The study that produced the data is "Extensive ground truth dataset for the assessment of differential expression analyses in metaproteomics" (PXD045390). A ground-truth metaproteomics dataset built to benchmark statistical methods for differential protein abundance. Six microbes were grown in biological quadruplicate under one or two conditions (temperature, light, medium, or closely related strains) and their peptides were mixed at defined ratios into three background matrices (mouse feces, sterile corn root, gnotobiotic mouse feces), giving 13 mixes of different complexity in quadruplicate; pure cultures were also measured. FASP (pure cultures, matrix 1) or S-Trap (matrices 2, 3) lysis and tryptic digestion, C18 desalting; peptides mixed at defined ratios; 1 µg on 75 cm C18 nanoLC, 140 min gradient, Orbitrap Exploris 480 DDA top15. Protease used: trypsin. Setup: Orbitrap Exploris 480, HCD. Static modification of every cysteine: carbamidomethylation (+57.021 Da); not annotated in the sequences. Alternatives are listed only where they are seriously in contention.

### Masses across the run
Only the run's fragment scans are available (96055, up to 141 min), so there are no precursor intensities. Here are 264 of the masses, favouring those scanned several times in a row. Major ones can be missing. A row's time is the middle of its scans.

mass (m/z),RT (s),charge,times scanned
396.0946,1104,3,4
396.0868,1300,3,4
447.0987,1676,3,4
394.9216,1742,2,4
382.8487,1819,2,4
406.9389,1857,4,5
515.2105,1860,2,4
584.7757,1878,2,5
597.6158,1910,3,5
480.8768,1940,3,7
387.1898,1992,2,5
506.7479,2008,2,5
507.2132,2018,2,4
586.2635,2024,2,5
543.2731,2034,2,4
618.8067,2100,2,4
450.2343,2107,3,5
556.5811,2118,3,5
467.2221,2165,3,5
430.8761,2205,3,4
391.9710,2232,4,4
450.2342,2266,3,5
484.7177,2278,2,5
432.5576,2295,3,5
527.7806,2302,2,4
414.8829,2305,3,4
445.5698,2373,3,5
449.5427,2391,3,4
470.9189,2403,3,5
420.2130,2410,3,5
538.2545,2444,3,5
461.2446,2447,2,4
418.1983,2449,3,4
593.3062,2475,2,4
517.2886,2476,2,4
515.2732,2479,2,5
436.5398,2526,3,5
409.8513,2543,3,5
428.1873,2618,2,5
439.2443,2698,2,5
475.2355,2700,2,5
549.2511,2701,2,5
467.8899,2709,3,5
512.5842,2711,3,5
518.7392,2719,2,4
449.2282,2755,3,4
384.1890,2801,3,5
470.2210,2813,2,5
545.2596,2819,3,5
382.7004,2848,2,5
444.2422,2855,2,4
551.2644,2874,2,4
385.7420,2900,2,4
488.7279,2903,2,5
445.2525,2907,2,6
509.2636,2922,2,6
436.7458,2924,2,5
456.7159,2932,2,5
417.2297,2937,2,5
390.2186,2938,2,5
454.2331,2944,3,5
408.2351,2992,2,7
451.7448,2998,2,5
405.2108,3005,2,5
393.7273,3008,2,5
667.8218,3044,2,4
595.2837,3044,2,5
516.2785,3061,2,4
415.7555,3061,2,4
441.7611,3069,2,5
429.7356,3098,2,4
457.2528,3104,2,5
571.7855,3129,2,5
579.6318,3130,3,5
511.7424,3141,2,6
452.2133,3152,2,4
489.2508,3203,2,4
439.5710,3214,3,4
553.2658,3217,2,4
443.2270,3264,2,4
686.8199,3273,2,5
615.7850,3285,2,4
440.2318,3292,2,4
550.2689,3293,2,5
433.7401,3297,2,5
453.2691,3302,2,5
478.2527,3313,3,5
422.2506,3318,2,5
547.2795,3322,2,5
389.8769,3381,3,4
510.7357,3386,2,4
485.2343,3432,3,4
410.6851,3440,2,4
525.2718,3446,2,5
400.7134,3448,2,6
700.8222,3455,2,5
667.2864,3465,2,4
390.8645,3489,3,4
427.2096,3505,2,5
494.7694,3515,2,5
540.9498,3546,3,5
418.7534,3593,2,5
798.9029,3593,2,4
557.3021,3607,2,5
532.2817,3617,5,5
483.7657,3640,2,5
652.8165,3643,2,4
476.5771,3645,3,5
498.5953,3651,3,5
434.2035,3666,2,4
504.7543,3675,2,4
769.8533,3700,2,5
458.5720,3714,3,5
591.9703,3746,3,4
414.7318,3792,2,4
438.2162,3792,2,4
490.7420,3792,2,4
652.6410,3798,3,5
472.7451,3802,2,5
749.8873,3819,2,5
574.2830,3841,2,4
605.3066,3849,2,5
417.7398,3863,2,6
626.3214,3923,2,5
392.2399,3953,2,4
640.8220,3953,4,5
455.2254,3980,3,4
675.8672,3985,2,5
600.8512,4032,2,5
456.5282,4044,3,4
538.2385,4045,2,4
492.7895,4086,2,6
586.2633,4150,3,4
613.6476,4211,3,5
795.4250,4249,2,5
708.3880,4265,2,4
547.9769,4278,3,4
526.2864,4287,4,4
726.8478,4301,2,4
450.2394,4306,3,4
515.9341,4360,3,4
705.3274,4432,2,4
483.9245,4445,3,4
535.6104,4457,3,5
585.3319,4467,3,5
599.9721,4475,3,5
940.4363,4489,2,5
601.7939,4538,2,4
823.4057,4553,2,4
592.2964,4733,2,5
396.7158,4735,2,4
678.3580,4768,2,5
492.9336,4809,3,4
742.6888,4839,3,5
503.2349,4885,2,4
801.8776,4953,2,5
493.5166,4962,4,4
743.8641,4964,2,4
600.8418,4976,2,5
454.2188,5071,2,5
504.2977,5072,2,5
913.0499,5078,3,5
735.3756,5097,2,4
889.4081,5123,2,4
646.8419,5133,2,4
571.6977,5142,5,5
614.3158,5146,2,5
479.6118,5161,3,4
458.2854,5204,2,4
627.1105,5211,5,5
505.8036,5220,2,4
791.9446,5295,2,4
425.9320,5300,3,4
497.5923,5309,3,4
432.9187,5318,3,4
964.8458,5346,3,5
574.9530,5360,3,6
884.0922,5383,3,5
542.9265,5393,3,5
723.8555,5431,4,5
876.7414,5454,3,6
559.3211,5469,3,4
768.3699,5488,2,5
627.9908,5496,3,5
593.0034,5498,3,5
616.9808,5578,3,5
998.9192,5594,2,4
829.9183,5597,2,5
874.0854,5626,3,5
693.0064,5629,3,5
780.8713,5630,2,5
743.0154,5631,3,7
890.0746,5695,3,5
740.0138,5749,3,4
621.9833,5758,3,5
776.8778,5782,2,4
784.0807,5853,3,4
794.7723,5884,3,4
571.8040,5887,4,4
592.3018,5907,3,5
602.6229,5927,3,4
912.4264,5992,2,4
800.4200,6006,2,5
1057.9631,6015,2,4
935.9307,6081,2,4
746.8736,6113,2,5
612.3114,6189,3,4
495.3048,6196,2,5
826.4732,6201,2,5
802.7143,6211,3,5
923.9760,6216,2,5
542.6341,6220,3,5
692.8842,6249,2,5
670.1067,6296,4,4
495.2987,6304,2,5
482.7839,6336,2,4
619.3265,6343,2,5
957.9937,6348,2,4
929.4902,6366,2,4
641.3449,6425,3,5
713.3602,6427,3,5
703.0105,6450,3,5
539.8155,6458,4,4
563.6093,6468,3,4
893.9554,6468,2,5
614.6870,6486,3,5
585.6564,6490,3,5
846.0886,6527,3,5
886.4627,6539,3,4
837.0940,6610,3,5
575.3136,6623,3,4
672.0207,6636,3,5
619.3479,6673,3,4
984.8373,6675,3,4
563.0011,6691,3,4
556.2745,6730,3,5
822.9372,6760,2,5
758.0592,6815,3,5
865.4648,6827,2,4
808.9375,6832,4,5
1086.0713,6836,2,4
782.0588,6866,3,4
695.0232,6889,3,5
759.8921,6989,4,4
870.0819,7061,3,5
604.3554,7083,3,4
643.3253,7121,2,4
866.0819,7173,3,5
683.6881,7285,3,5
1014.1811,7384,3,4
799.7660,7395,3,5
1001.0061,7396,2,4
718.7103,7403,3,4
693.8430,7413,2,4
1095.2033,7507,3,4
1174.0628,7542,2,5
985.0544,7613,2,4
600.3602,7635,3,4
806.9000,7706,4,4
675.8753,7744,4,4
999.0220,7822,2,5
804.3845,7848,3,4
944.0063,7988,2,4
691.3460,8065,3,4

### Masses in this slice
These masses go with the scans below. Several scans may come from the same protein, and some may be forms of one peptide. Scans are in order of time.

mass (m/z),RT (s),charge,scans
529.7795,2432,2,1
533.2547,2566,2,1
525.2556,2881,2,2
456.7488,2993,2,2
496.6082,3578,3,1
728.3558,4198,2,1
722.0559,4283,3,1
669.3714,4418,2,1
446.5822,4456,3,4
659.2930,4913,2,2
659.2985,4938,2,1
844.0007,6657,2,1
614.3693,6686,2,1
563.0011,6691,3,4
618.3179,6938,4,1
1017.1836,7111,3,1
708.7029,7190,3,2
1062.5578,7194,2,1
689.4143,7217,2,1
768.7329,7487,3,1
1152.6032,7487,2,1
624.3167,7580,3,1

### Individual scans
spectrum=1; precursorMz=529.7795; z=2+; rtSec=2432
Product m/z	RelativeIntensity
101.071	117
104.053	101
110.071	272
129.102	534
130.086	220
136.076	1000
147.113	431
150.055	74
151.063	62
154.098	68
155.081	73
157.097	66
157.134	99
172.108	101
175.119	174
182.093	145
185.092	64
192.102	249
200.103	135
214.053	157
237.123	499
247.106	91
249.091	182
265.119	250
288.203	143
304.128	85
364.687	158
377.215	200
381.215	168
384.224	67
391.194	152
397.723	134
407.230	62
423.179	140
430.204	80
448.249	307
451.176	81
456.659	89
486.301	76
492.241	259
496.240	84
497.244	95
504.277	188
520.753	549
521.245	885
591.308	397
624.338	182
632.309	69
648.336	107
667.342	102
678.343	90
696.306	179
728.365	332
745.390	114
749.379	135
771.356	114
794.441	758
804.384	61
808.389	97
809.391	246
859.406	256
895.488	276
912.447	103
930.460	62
Leading candidate: YTGLKDAYK
Confidence: 99%
Source protein: CTP synthase (pyrG, Q1MGC4, Rhizobium johnstonii)
Peak annotations: y1-H2O+ (129.102), y1-NH3+ (130.086), imm(Y) (136.076), y1+ (147.113), a2+ (237.123), b2-H2O+ (247.106), b2+ (265.119), b3-H2O+ (304.128), y3+ (381.215), y7++ (397.723), y8++ (448.249), y4+ (496.240), y5+ (624.338), b6+ (678.343), b7+ (749.379), y7+ (794.441), y8+ (895.488), b8+ (912.447)

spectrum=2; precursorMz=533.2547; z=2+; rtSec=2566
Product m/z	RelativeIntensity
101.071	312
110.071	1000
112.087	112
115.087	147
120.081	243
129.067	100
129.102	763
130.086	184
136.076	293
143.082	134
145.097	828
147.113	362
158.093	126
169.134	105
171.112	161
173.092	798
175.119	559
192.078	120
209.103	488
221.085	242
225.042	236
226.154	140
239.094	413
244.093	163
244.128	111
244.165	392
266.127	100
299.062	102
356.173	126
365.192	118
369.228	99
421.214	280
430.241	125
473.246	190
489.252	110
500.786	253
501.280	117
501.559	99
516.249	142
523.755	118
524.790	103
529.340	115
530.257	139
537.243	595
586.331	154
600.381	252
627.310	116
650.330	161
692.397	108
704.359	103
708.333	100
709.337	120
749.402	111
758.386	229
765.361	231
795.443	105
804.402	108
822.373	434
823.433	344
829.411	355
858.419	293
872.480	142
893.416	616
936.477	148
Leading candidate: TAAGDLGGTM[+15.9949]R
Confidence: 99%
Source protein: CTP synthase (pyrG, Q1MGC4, Rhizobium johnstonii)
Peak annotations: imm(R-NH3) (112.087), a2+ (145.097), y1-NH3+ (158.093), b2+ (173.092), y1+ (175.119), internal AGD (244.093), b3+ (244.128), y5-CH4SO+ (473.246), y5+ (537.243), y6-CH4SO+ (586.331), y6+ (650.330), y7+ (765.361), y8+ (822.373), y9-CH4SO+ (829.411), y9+ (893.416)

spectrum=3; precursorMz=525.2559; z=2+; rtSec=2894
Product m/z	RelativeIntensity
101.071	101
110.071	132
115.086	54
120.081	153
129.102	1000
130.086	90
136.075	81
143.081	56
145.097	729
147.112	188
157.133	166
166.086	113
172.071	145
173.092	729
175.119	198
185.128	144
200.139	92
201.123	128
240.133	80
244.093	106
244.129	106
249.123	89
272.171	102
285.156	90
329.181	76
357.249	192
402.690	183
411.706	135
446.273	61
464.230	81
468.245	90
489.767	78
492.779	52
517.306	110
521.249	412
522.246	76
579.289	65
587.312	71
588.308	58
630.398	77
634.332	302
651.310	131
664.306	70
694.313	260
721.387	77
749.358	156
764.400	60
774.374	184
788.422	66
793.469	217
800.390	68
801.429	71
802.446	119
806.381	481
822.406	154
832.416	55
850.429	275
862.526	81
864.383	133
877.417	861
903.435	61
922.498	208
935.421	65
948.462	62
Compared with scan 2, the neutral mass is about 16.00 Da lighter. The peaks in common include scan 2's b2+, b3+ and y1+. Shifted by that mass: scan 2's y5+ to 521.249, y6+ to 634.332, y7+ to 749.358, y8+ to 806.381, y9+ to 877.417.
Leading candidate: TAAGDLGGTMR
Confidence: 99%
Source protein: CTP synthase (pyrG, Q1MGC4, Rhizobium johnstonii)
Peak annotations: a2+ (145.097), b2+ (173.092), y1+ (175.119), internal AGD (244.093), b3+ (244.129), internal LGGT (329.181), y4+ (464.230), y5+ (521.249), y6+ (634.332), y7+ (749.358), y8+ (806.381), y9+ (877.417), y10+ (948.462)

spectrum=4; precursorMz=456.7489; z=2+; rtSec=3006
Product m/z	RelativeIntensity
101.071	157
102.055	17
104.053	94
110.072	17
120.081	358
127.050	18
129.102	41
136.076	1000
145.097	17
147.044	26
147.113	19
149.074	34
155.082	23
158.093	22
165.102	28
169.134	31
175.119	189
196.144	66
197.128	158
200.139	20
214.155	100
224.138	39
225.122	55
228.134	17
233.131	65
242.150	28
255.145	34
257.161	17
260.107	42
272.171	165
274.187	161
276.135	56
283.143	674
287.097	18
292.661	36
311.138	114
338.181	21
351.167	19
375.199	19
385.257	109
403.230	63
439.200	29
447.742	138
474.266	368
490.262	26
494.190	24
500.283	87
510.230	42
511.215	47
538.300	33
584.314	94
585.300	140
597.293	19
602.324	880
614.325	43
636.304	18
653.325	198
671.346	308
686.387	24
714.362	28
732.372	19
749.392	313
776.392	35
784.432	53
Leading candidate: QLGNDLPR
Confidence: 99%
Source protein: CTP synthase (pyrG, Q1MGC4, Rhizobium johnstonii)
Peak annotations: a1+ (101.071), y1-NH3+ (158.093), y1+ (175.119), a2+ (214.155), b2-H2O+ (224.138), b2-NH3+ (225.122), b2+ (242.150), y2-NH3+ (255.145), y2+ (272.171), internal GND (287.097), y3+ (385.257), parent-H2O++ (447.742), y4+ (500.283), b5-H2O+ (510.230), b5-NH3+ (511.215), y5-NH3+ (597.293), y5+ (614.325), y6+ (671.346), y7+ (784.432)
Probable co-eluting peptide: YFQAEVR [z=2] - y2+ (274.187), b2+ (311.138), y3+ (403.230), b3+ (439.200), y4+ (474.266), y5+ (602.324), y6+ (749.392)

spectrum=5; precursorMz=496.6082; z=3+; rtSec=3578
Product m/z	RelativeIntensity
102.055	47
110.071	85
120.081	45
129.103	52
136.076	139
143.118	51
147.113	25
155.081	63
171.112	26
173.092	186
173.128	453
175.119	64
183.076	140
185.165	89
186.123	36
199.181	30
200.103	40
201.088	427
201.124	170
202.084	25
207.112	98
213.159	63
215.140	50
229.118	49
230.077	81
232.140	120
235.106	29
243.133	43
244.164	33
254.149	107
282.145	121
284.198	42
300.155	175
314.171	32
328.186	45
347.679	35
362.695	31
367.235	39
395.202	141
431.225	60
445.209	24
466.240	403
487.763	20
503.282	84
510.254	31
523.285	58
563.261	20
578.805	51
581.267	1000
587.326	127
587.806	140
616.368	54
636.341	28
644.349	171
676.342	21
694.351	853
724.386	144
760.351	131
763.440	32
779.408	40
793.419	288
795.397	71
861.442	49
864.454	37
Leading candidate: SLIEALHHGGIANR
Confidence: 99%
Source protein: CTP synthase (pyrG, Q1MGC4, Rhizobium johnstonii)
Peak annotations: imm(E) (102.055), imm(H) (110.071), a2+ (173.128), y1+ (175.119), b2+ (201.124), internal IEA (314.171), y7++ (362.695), y8++ (431.225), y9++ (487.763), y10++ (523.285), y11-H2O++ (578.805), y6+ (587.326), y11++ (587.806), y12++ (644.349), y7+ (724.386), y8+ (861.442)
Probable co-eluting peptide: EAVLDAYGR [z=2] - b2+ (201.088), y2+ (232.140), b3+ (300.155), y3+ (395.202), y4+ (466.240), y5+ (581.267), y6+ (694.351), y7+ (793.419), y8+ (864.454)

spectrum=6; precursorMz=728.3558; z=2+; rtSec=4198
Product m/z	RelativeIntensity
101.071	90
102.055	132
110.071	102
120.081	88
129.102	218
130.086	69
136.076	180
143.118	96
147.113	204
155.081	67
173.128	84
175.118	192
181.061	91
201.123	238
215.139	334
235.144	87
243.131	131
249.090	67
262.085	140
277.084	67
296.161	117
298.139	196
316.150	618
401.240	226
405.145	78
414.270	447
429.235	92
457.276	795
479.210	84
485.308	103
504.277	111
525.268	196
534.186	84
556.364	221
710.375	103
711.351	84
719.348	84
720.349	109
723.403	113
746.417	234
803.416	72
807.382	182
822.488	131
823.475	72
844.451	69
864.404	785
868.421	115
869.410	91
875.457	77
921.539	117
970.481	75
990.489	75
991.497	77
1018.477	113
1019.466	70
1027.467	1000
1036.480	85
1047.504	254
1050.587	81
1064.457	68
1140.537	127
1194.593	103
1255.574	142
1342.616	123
Leading candidate: ISDIYGSTDISER
Confidence: 99%
Source protein: CTP synthase (pyrG, Q1MGC4, Rhizobium johnstonii)
Peak annotations: imm(E) (102.055), imm(Y) (136.076), a2+ (173.128), y1+ (175.118), b2+ (201.123), b3-H2O+ (298.139), b3+ (316.150), a4+ (401.240), b4+ (429.235), internal SDIY (479.210), y4+ (504.277), parent-H2O++ (719.348), y6+ (720.349), y7+ (807.382), y8+ (864.404), y9+ (1027.467), b10-H2O+ (1047.504), y11+ (1255.574), y12+ (1342.616)

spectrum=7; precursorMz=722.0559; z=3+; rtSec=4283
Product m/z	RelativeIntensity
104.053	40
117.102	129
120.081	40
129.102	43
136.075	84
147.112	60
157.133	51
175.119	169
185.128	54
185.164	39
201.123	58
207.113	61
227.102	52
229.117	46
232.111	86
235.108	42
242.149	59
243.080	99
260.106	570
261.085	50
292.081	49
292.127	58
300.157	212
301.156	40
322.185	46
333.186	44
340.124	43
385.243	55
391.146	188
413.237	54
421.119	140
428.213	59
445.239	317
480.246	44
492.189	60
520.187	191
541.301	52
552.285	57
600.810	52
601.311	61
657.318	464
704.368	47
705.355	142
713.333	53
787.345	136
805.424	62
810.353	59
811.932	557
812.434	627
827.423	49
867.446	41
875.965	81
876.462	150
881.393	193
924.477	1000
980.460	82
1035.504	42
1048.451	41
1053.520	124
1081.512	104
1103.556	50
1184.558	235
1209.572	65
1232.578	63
Leading candidate: IADLQPTGARPPQGTVIDASR picked at isotope +1
Confidence: 85%
Also possible: DIAQLKGTLQRLNNYFGGR, probability 5%
Source protein: Aminohydrolase (pRL100068, Q1M866, Rhizobium johnstonii)
Peak annotations for the leading candidate: a2+ (157.133), y1+ (175.119), b2+ (185.128), b3+ (300.157), y3+ (333.186), a4+ (385.243), b4+ (413.237), b5+ (541.301), b11-NH3++ (552.285), y14-NH3++ (704.368), y16++ (811.932), y16++ 13C (812.434), b9+ (867.446), y17++ (875.965), y17++ 13C (876.462)

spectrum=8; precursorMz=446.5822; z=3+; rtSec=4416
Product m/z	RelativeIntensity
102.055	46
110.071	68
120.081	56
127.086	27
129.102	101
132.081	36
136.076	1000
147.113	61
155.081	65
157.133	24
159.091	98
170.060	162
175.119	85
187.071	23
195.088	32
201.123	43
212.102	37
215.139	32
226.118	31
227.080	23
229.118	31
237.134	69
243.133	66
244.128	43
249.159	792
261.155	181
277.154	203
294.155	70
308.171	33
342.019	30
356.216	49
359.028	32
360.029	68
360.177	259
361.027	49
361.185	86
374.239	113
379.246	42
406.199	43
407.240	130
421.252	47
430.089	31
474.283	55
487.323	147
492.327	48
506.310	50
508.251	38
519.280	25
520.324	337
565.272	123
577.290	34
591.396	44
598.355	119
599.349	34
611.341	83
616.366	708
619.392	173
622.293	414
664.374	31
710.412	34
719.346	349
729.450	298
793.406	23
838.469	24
Leading candidate: VHGILVPGGFGER
Confidence: 99%
Source protein: CTP synthase (pyrG, Q1MGC4, Rhizobium johnstonii)
Peak annotations: imm(E) (102.055), imm(H) (110.071), imm(F) (120.081), y1+ (175.119), internal PGG (212.102), b2+ (237.134), b3+ (294.155), internal HGI (308.171), y7++ (360.177), y3+ (361.185), a4+ (379.246), b4+ (407.240), internal HGIL (421.252), a5+ (492.327), y4+ (508.251), b5+ (520.324), y5+ (565.272), a6+ (591.396), b6+ (619.392), y6+ (622.293), y7+ (719.346)
Probable co-eluting peptide: YLELLNK [z=2] - y1+ (147.113), y2+ (261.155), b2+ (277.154), y3+ (374.239), b3+ (406.199), y4+ (487.323), b4+ (519.280), y5+ (616.366), y6+ (729.450)

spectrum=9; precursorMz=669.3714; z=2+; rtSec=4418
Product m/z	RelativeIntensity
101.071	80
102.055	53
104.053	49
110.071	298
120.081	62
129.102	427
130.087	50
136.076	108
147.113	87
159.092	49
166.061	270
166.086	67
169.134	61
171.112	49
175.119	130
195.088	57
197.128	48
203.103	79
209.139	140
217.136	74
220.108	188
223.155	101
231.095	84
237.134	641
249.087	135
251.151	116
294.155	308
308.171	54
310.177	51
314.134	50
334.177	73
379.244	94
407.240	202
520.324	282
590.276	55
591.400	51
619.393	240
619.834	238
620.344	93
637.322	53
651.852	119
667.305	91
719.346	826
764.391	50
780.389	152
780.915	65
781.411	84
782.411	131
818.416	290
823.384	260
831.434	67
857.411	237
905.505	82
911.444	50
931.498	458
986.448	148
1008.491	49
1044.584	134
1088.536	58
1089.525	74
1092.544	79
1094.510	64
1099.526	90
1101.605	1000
The same neutral mass as scan 8, in a different charge state and at about the same time. The peaks in common include scan 8's b2+, b3+, b4+, b5+, b6+, y1+ and y7+.
Leading candidate: VHGILVPGGFGER
Confidence: 99%
Source protein: CTP synthase (pyrG, Q1MGC4, Rhizobium johnstonii)
Peak annotations: imm(E) (102.055), imm(H) (110.071), imm(F) (120.081), internal VP-CO (169.134), internal GI (171.112), y1+ (175.119), internal HG (195.088), internal VP (197.128), a2+ (209.139), b2+ (237.134), b3+ (294.155), internal HGI (308.171), a4+ (379.244), b4+ (407.240), b5+ (520.324), a6+ (591.400), b6+ (619.393), y12++ (619.834), y7+ (719.346), y8+ (818.416), y9+ (931.498), y10+ (1044.584), y11+ (1101.605)
Probable co-eluting peptide: HLADTELKLYPTADEYK [z=3] - y1+ (147.113), b2+ (251.151), y2+ (310.177), b6+ (667.305), b7+ (780.389), y7+ (823.384), y8+ (986.448), y9+ (1099.526)

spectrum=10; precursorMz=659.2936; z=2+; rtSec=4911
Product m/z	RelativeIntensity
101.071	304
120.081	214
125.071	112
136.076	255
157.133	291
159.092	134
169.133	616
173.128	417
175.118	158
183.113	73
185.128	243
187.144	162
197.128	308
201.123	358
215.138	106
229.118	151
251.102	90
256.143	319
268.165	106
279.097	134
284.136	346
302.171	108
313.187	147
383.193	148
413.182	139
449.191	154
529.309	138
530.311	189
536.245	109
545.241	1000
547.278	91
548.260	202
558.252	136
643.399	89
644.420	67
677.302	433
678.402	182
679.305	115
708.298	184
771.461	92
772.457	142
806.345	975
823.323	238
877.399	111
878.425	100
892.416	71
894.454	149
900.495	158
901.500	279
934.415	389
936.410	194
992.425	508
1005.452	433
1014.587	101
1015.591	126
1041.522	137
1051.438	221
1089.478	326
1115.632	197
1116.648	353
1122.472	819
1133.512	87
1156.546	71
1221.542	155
Leading candidate: LDPWEEVCNR
Confidence: 90%
Source protein: CTP synthase (pyrG, Q1MGC4, Rhizobium johnstonii)
Peak annotations: imm(W) (159.092), y1+ (175.118), a2+ (201.123), b2+ (229.118), internal PWE (413.182), y3+ (449.191), y8++ (545.241), y4+ (548.260), y5+ (677.302), y6+ (806.345), y7+ (992.425), y8+ (1089.478)

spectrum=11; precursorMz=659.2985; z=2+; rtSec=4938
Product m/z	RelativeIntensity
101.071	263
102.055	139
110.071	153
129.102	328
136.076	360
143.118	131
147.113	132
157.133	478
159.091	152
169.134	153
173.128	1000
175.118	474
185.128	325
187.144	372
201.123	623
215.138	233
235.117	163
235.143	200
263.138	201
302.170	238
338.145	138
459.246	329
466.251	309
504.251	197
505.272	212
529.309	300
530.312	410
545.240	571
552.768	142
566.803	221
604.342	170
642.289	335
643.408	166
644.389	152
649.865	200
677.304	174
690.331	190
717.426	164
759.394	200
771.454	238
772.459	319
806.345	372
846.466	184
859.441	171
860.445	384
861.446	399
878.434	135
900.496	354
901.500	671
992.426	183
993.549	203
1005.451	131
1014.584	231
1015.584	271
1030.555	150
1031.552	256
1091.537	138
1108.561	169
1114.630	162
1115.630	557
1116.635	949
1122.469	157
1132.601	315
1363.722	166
Same precursor as scan 10 and at about the same time. The peaks in common include scan 10's y1+, y5+, y6+, y7+ and y8++.
Leading candidate: LDPWEEVCNR
Confidence: 90%
Source protein: CTP synthase (pyrG, Q1MGC4, Rhizobium johnstonii)
Peak annotations: imm(E) (102.055), imm(W) (159.091), y1+ (175.118), a2+ (201.123), y8++ (545.240), y5+ (677.304), y6+ (806.345), y7+ (992.426)

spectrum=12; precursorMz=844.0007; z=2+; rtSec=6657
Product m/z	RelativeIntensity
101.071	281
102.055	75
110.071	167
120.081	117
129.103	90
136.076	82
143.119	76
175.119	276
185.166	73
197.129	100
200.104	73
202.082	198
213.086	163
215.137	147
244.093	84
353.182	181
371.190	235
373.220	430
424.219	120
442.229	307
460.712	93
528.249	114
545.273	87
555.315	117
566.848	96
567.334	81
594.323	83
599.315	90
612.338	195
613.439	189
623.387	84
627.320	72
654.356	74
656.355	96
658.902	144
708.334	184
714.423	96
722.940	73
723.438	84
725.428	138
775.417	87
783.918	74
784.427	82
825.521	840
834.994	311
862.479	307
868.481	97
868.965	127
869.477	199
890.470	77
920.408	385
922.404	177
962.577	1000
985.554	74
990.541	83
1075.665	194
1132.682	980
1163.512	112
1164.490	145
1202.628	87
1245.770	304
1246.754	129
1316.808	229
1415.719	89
Leading candidate: ELQALGIHPDILLVR
Confidence: 99%
Source protein: CTP synthase (pyrG, Q1MGC4, Rhizobium johnstonii)
Peak annotations: imm(Q) (101.071), a1+ (102.055), imm(H) (110.071), y1+ (175.119), internal QA (200.104), internal PD (213.086), a2+ (215.137), b3-H2O+ (353.182), b3+ (371.190), b4-H2O+ (424.219), b4+ (442.229), b5+ (555.315), y10++ (566.848), b11++ (594.323), b6+ (612.338), y5+ (613.439), y11++ (623.387), y12++ (658.902), y13-NH3++ (714.423), y13++ (722.940), y13++ 13C (723.438), b7+ (725.428), y7+ (825.521), parent-H2O++ (834.994), b8+ (862.479), y8+ (962.577), y9+ (1075.665), y10+ (1132.682), y11+ (1245.770), y12+ (1316.808)

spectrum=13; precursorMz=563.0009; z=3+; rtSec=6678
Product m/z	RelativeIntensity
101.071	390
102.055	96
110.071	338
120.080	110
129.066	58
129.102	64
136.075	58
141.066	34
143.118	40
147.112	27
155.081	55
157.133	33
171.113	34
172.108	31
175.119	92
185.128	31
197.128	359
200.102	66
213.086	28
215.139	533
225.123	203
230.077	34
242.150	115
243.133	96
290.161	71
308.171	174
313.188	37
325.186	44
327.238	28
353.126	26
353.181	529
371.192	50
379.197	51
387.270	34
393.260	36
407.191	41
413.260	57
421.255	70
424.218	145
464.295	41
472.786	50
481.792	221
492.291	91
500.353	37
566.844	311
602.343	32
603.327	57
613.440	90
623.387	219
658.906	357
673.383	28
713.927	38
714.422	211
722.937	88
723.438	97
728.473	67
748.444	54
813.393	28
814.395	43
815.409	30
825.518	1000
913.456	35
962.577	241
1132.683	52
Same neutral mass as scan 12, in a different charge state and at about the same time. The peaks in common include that scan's y5+, y7+, y8+, y10+, y10++, y11++, y12++ and y13++.
Leading candidate: ELQALGIHPDILLVR
Confidence: 99%
Source protein: CTP synthase (pyrG, Q1MGC4, Rhizobium johnstonii)
Peak annotations: imm(Q) (101.071), a1+ (102.055), imm(H) (110.071), internal LG-CO (143.118), internal AL-CO (157.133), internal LG (171.113), internal QA-CO (172.108), y1+ (175.119), internal AL (185.128), internal QA (200.102), internal PD (213.086), a2+ (215.139), b2-H2O+ (225.123), internal LQ (242.150), b2+ (243.133), internal GIH (308.171), internal LQA (313.188), b3-H2O+ (353.181), b3+ (371.192), y3+ (387.270), y7++ (413.260), internal LGIH (421.255), b4-H2O+ (424.218), y8-H2O++ (472.786), y8++ (481.792), y4+ (500.353), y10++ (566.844), y5+ (613.440), y11++ (623.387), y12++ (658.906), y13-H2O++ (713.927), y13-NH3++ (714.422), y13++ (722.937), y13++ 13C (723.438), y6+ (728.473), y7+ (825.518), y8+ (962.577), y10+ (1132.683)

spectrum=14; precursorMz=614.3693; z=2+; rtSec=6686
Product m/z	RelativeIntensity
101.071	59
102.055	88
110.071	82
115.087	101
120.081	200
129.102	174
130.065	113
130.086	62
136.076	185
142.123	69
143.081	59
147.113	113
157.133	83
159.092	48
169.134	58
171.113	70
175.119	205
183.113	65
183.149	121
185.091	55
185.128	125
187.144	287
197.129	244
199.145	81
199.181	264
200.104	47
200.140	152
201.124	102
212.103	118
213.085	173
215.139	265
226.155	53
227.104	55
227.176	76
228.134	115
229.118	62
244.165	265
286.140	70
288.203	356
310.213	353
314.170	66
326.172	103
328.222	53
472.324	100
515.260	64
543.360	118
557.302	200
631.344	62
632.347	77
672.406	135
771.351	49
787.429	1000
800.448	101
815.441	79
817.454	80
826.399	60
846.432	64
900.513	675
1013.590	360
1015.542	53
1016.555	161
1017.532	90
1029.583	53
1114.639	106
Leading candidate: LTLIDEAAILR
Confidence: 99%
Source protein: Aminohydrolase (pRL100068, Q1M866, Rhizobium johnstonii)
Peak annotations: imm(E) (102.055), internal AA-CO (115.087), internal AA (143.081), internal AI-CO (157.133), y1+ (175.119), internal AI (185.128), a2+ (187.144), b2-H2O+ (197.129), internal LI-CO (199.181), internal ID-CO (201.124), b2+ (215.139), internal LI (227.176), internal ID (229.118), y2+ (288.203), b3-H2O+ (310.213), b3+ (328.222), y4+ (472.324), y5+ (543.360), y6+ (672.406), y7+ (787.429), y8+ (900.513), y9+ (1013.590), y10+ (1114.639)

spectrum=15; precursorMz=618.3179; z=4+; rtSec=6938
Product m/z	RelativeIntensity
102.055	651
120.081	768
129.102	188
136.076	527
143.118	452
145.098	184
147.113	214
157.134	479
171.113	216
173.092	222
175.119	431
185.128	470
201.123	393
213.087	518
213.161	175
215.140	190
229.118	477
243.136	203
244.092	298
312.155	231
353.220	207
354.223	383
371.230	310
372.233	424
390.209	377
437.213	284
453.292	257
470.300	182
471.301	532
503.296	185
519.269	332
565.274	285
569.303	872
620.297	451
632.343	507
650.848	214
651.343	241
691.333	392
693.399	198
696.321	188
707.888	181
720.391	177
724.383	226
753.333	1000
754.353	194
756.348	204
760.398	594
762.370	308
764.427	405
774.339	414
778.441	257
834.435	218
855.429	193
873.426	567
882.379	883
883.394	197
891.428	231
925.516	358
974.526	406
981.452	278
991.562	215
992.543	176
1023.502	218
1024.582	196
Leading candidate: SRPLDPHPLFASFIEAATEQSR picked at isotope +1
Confidence: 90%
Source protein: CTP synthase (pyrG, Q1MGC4, Rhizobium johnstonii)
Peak annotations: imm(E) (102.055), imm(F) (120.081), y1+ (175.119), y3+ (390.209), b5+ (569.303), y5+ (620.297), b12-H2O++ (650.848), b12-NH3++ (651.343), y6+ (691.333), b13-H2O++ (724.383), y7+ (762.370), y8+ (891.428)

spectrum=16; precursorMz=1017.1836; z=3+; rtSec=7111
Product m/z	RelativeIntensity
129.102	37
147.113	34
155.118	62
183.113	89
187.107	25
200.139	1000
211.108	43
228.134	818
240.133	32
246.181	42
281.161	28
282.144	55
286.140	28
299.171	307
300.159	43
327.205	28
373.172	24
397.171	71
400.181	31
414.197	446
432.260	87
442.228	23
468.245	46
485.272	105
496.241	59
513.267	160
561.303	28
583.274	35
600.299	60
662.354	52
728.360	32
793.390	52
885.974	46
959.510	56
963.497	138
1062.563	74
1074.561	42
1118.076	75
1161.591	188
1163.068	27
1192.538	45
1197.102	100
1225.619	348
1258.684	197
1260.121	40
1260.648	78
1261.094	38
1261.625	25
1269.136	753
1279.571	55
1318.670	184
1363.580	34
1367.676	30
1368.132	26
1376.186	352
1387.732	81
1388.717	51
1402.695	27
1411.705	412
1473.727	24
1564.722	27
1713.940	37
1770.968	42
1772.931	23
Leading candidate: NLADVSGASSTEFGPTKEPVVGLMTEWVK
Confidence: 99%
Source protein: CTP synthase (pyrG, Q1MGC4, Rhizobium johnstonii)
Peak annotations: y1-H2O+ (129.102), y1+ (147.113), internal VS (187.107), a2+ (200.139), b2-NH3+ (211.108), b2+ (228.134), y2+ (246.181), b3-NH3+ (282.144), internal ADV (286.140), b3+ (299.171), internal PTK (327.205), internal ADVS (373.172), b4-NH3+ (397.171), b4+ (414.197), y3+ (432.260), a5+ (485.272), b5-NH3+ (496.241), b5+ (513.267), y4+ (561.303), b6-NH3+ (583.274), b6+ (600.299), y5+ (662.354), b8+ (728.360), y6+ (793.390), y16++ (885.974), y17++ (959.510), y8+ (963.497), y9+ (1062.563), y19++ (1074.561), y20++ (1118.076), y21++ (1161.591), y22++ (1197.102), y23++ (1225.619), y11+ (1258.684), y24-H2O++ (1260.121), y24++ (1269.136), b13+ (1279.571), y25++ (1318.670), y26-NH3++ (1367.676), y26++ (1376.186), y12+ (1387.732), b27++ (1402.695), y27++ (1411.705), y15+ (1713.940), y16+ (1770.968)

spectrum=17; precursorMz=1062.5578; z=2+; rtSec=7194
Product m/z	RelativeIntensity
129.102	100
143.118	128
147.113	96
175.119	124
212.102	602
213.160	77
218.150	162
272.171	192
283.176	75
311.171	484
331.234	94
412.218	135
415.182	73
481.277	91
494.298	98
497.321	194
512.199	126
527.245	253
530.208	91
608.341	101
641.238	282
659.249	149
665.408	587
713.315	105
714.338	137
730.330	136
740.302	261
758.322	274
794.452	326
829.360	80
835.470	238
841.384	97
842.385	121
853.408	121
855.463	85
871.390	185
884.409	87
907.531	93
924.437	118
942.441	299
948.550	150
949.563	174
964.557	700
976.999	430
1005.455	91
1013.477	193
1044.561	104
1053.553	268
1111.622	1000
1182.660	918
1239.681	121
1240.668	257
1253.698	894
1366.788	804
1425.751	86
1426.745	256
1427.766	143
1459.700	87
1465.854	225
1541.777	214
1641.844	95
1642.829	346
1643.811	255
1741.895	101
Leading candidate: EGLDDEVLAAFGIEPAPKPR
Confidence: 99%
Source protein: CTP synthase (pyrG, Q1MGC4, Rhizobium johnstonii)
Peak annotations: y1+ (175.119), internal VL (213.160), y2+ (272.171), b4+ (415.182), y4+ (497.321), b5-H2O+ (512.199), b5+ (530.208), b6-H2O+ (641.238), b6+ (659.249), y6+ (665.408), b7-H2O+ (740.302), b7+ (758.322), y7+ (794.452), y16++ (855.463), y8+ (907.531), b9-H2O+ (924.437), b9+ (942.441), y9+ (964.557), b10+ (1013.477), parent-H2O++ (1053.553), y10+ (1111.622), y11+ (1182.660), y12+ (1253.698), y13+ (1366.788), b14+ (1459.700), y14+ (1465.854)

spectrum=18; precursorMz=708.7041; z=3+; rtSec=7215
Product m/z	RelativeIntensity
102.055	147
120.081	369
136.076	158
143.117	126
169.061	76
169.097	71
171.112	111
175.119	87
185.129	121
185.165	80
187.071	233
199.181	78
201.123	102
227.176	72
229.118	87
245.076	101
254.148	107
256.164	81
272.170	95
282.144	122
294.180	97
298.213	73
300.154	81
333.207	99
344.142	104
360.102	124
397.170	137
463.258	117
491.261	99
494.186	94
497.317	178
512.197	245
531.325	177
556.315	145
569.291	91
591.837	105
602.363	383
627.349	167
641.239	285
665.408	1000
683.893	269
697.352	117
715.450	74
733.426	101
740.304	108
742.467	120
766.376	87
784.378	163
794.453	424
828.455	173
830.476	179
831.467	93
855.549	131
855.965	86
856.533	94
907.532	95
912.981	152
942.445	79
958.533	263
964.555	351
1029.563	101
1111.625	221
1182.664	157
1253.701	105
Same neutral mass as scan 17, in a different charge state and at about the same time. Shared peaks include that scan's y4+, y6+, y7+, y8+, y9+, y10+, y11+ and y12+.
Leading candidate: EGLDDEVLAAFGIEPAPKPR
Confidence: 99%
Source protein: CTP synthase (pyrG, Q1MGC4, Rhizobium johnstonii)
Peak annotations: a1+ (102.055), imm(F) (120.081), internal GL-CO (143.117), b2-H2O+ (169.061), internal PA (169.097), internal GL (171.112), y1+ (175.119), internal LA (185.129), b2+ (187.071), internal LD-CO (201.123), internal LD (229.118), internal DE (245.076), internal LAA (256.164), y2+ (272.170), b3-H2O+ (282.144), b3+ (300.154), y6++ (333.207), internal LDD (344.142), internal DDE (360.102), b4-H2O+ (397.170), y4+ (497.317), b5-H2O+ (512.197), y10++ (556.315), y11++ (591.837), y12++ (627.349), b6-H2O+ (641.239), y6+ (665.408), y13++ (683.893), y14++ (733.426), b7-H2O+ (740.304), y7+ (794.453), y8+ (907.532), y17++ (912.981), b9+ (942.445), y9+ (964.555), y10+ (1111.625), y11+ (1182.664), y12+ (1253.701)

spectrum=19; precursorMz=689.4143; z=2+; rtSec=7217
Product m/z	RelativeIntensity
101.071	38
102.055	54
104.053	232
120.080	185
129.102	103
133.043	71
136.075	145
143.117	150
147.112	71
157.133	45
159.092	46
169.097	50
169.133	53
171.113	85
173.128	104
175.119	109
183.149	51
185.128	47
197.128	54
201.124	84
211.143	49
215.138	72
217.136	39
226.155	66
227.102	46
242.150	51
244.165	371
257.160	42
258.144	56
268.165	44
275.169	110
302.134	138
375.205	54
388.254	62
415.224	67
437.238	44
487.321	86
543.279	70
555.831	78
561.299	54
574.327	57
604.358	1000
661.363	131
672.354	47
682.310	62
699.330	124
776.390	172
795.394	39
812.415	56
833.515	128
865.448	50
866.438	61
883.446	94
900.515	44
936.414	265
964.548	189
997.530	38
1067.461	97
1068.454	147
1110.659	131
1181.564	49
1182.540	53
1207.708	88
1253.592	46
Leading candidate: AVPPLELGLLMPK
Confidence: 99%
Source protein: Glycosyl transferase (RL0932, Q1MKS5, Rhizobium johnstonii)
Peak annotations: imm(E) (102.055), imm(M) (104.053), y1-H2O+ (129.102), a2+ (143.117), y1+ (147.112), b2+ (171.113), y2-H2O+ (226.155), y2+ (244.165), b3+ (268.165), y3+ (375.205), internal PPLE (437.238), y10++ (555.831), y11++ (604.358), y8+ (900.515), y10+ (1110.659), y11+ (1207.708)
Probable co-eluting peptide: QLGDEGVLALMCDSTNALR [z=3] - y1+ (175.119), b2+ (242.150), y5+ (574.327), y6+ (661.363), b7+ (699.330), y7+ (776.390), b8+ (812.415), b9+ (883.446), y8+ (936.414), y9+ (1067.461)

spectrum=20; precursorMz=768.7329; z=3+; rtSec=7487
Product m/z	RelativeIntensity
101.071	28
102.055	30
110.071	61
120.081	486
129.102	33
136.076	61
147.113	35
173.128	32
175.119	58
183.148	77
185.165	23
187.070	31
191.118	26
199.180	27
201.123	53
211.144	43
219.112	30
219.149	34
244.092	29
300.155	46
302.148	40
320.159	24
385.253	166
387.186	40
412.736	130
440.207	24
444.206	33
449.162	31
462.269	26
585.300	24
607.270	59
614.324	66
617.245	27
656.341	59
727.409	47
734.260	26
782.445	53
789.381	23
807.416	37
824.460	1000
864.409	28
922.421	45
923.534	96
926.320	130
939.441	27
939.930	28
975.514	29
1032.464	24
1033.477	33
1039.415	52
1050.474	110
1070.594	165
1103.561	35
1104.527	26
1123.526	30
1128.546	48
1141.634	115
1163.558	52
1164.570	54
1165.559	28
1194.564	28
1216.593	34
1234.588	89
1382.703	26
Leading candidate: ADLSGYSLDQIAFVPLNDPIR
Confidence: 99%
Source protein: Aminohydrolase (pRL100068, Q1M866, Rhizobium johnstonii)
Peak annotations: imm(Q) (101.071), imm(F) (120.081), imm(Y) (136.076), internal LS-CO (173.128), y1+ (175.119), internal PL-CO (183.148), b2+ (187.070), internal AF-CO (191.118), internal LS (201.123), internal PL (211.144), internal AF (219.112), internal DQ (244.092), b3+ (300.155), y3+ (385.253), b4+ (387.186), y7++ (412.736), b5+ (444.206), y8++ (462.269), b6+ (607.270), y5+ (614.324), y6+ (727.409), b8-H2O+ (789.381), y7+ (824.460), b9+ (922.421), y8+ (923.534), b10-H2O+ (1032.464), b10+ (1050.474), y9+ (1070.594), y10+ (1141.634), b11+ (1163.558), b11+ 13C (1164.570), b12-H2O+ (1216.593), b12+ (1234.588)

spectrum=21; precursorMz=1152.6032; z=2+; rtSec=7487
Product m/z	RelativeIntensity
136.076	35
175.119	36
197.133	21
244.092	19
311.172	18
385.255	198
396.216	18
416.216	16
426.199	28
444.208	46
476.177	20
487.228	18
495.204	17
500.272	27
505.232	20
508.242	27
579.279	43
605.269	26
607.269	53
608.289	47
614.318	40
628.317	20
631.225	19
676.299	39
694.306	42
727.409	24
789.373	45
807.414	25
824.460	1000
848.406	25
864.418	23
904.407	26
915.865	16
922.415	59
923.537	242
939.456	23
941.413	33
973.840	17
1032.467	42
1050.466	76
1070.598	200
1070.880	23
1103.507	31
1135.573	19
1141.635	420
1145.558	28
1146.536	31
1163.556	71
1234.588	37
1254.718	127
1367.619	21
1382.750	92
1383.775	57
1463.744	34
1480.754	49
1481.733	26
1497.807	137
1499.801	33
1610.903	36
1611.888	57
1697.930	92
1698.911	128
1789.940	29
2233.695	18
The same neutral mass as scan 20, in a different charge state and at about the same time. Shared peaks include scan 20's y1+, y3+, y5+, y6+, y7+, y8+, y9+ and y10+.
Leading candidate: ADLSGYSLDQIAFVPLNDPIR
Confidence: 99%
Source protein: Aminohydrolase (pRL100068, Q1M866, Rhizobium johnstonii)
Peak annotations: imm(Y) (136.076), y1+ (175.119), internal DQ (244.092), y3+ (385.255), a5+ (416.216), b5-H2O+ (426.199), b5+ (444.208), a6+ (579.279), b6+ (607.269), y5+ (614.318), b7-H2O+ (676.299), b7+ (694.306), y6+ (727.409), b8-H2O+ (789.373), y7+ (824.460), b9-H2O+ (904.407), b9+ (922.415), y8+ (923.537), b10-H2O+ (1032.467), b10+ (1050.466), y9+ (1070.598), y10+ (1141.635), b11-H2O+ (1145.558), b11-NH3+ (1146.536), b11+ (1163.556), b12+ (1234.588), y11+ (1254.718), y13+ (1497.807), y14+ (1610.903), y15+ (1697.930)

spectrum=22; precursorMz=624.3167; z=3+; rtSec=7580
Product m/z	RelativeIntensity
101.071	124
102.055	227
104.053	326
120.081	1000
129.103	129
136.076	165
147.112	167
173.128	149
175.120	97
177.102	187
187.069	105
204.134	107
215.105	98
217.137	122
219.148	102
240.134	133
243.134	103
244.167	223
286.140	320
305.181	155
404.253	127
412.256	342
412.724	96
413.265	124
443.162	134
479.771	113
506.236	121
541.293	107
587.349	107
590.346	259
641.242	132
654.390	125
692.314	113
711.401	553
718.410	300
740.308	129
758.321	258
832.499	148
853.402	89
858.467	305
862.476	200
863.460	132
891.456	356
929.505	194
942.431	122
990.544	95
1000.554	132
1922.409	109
Compared with scan 18, this peptide measures about 253.16 Da lighter. Recurring here: that scan's b2+ and b9+. Moved by the same mass: scan 18's y6+ to 412.256 (y4+ here), y7+ to 541.293 (y5+ here), y9+ to 711.401 (y7+ here), y10+ to 858.467 (y8+ here), y11+ to 929.505 (y9+ here).
Leading candidate: EGLDDEVLAAFGIEPAPK
Confidence: 99%
Source protein: CTP synthase (pyrG, Q1MGC4, Rhizobium johnstonii)
Peak annotations: a1+ (102.055), imm(F) (120.081), y1-H2O+ (129.103), y1+ (147.112), b2+ (187.069), internal IE (243.134), y2+ (244.167), internal GLD (286.140), y4+ (412.256), y5+ (541.293), b6-H2O+ (641.242), y6+ (654.390), y7+ (711.401), b7-H2O+ (740.308), b7+ (758.321), b8-H2O+ (853.402), y8+ (858.467), y9+ (929.505), b9+ (942.431), y10+ (1000.554)

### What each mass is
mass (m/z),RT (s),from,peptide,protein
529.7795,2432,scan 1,YTGLKDAYK,pyrG
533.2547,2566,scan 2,TAAGDLGGTM[+15.9949]R,pyrG
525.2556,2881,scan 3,TAAGDLGGTMR,pyrG
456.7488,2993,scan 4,QLGNDLPR,pyrG
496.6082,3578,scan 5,SLIEALHHGGIANR,pyrG
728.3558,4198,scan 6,ISDIYGSTDISER,pyrG
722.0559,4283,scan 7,IADLQPTGARPPQGTVIDASR picked at isotope +1,Aminohydrolase (Q1M866)
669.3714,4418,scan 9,VHGILVPGGFGER,pyrG
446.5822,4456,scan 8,VHGILVPGGFGER,pyrG
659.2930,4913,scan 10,LDPWEEVCNR,pyrG
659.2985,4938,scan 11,LDPWEEVCNR,pyrG
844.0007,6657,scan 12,ELQALGIHPDILLVR,pyrG
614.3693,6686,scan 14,LTLIDEAAILR,Aminohydrolase (Q1M866)
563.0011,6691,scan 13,ELQALGIHPDILLVR,pyrG
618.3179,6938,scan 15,SRPLDPHPLFASFIEAATEQSR picked at isotope +1,pyrG
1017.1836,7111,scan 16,NLADVSGASSTEFGPTKEPVVGLMTEWVK,pyrG
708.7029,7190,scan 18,EGLDDEVLAAFGIEPAPKPR,pyrG
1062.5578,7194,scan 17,EGLDDEVLAAFGIEPAPKPR,pyrG
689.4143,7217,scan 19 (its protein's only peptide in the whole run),AVPPLELGLLMPK,Glycosyl transferase (Q1MKS5) (rests on one peptide)
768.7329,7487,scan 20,ADLSGYSLDQIAFVPLNDPIR,Aminohydrolase (Q1M866)
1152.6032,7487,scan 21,ADLSGYSLDQIAFVPLNDPIR,Aminohydrolase (Q1M866)
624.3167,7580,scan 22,EGLDDEVLAAFGIEPAPK,pyrG

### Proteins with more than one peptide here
- Scans 1, 2, 3, 4, 5, 6, 8, 9, 10, 11, 12, 13, 15, 16, 17, 18 and 22: 12 peptides of CTP synthase (pyrG, Q1MGC4, Rhizobium johnstonii). These scans cover residues 158-165, 196-210, 253-282, 298-320, 345-357, 393-421, 429-439, 453-465 and 519-540 of its 542 residues.
- Scans 7, 14, 20 and 21: 3 peptides of Aminohydrolase (pRL100068, Q1M866, Rhizobium johnstonii). These scans cover residues 29-49, 390-410 and 437-447 of its 499 residues.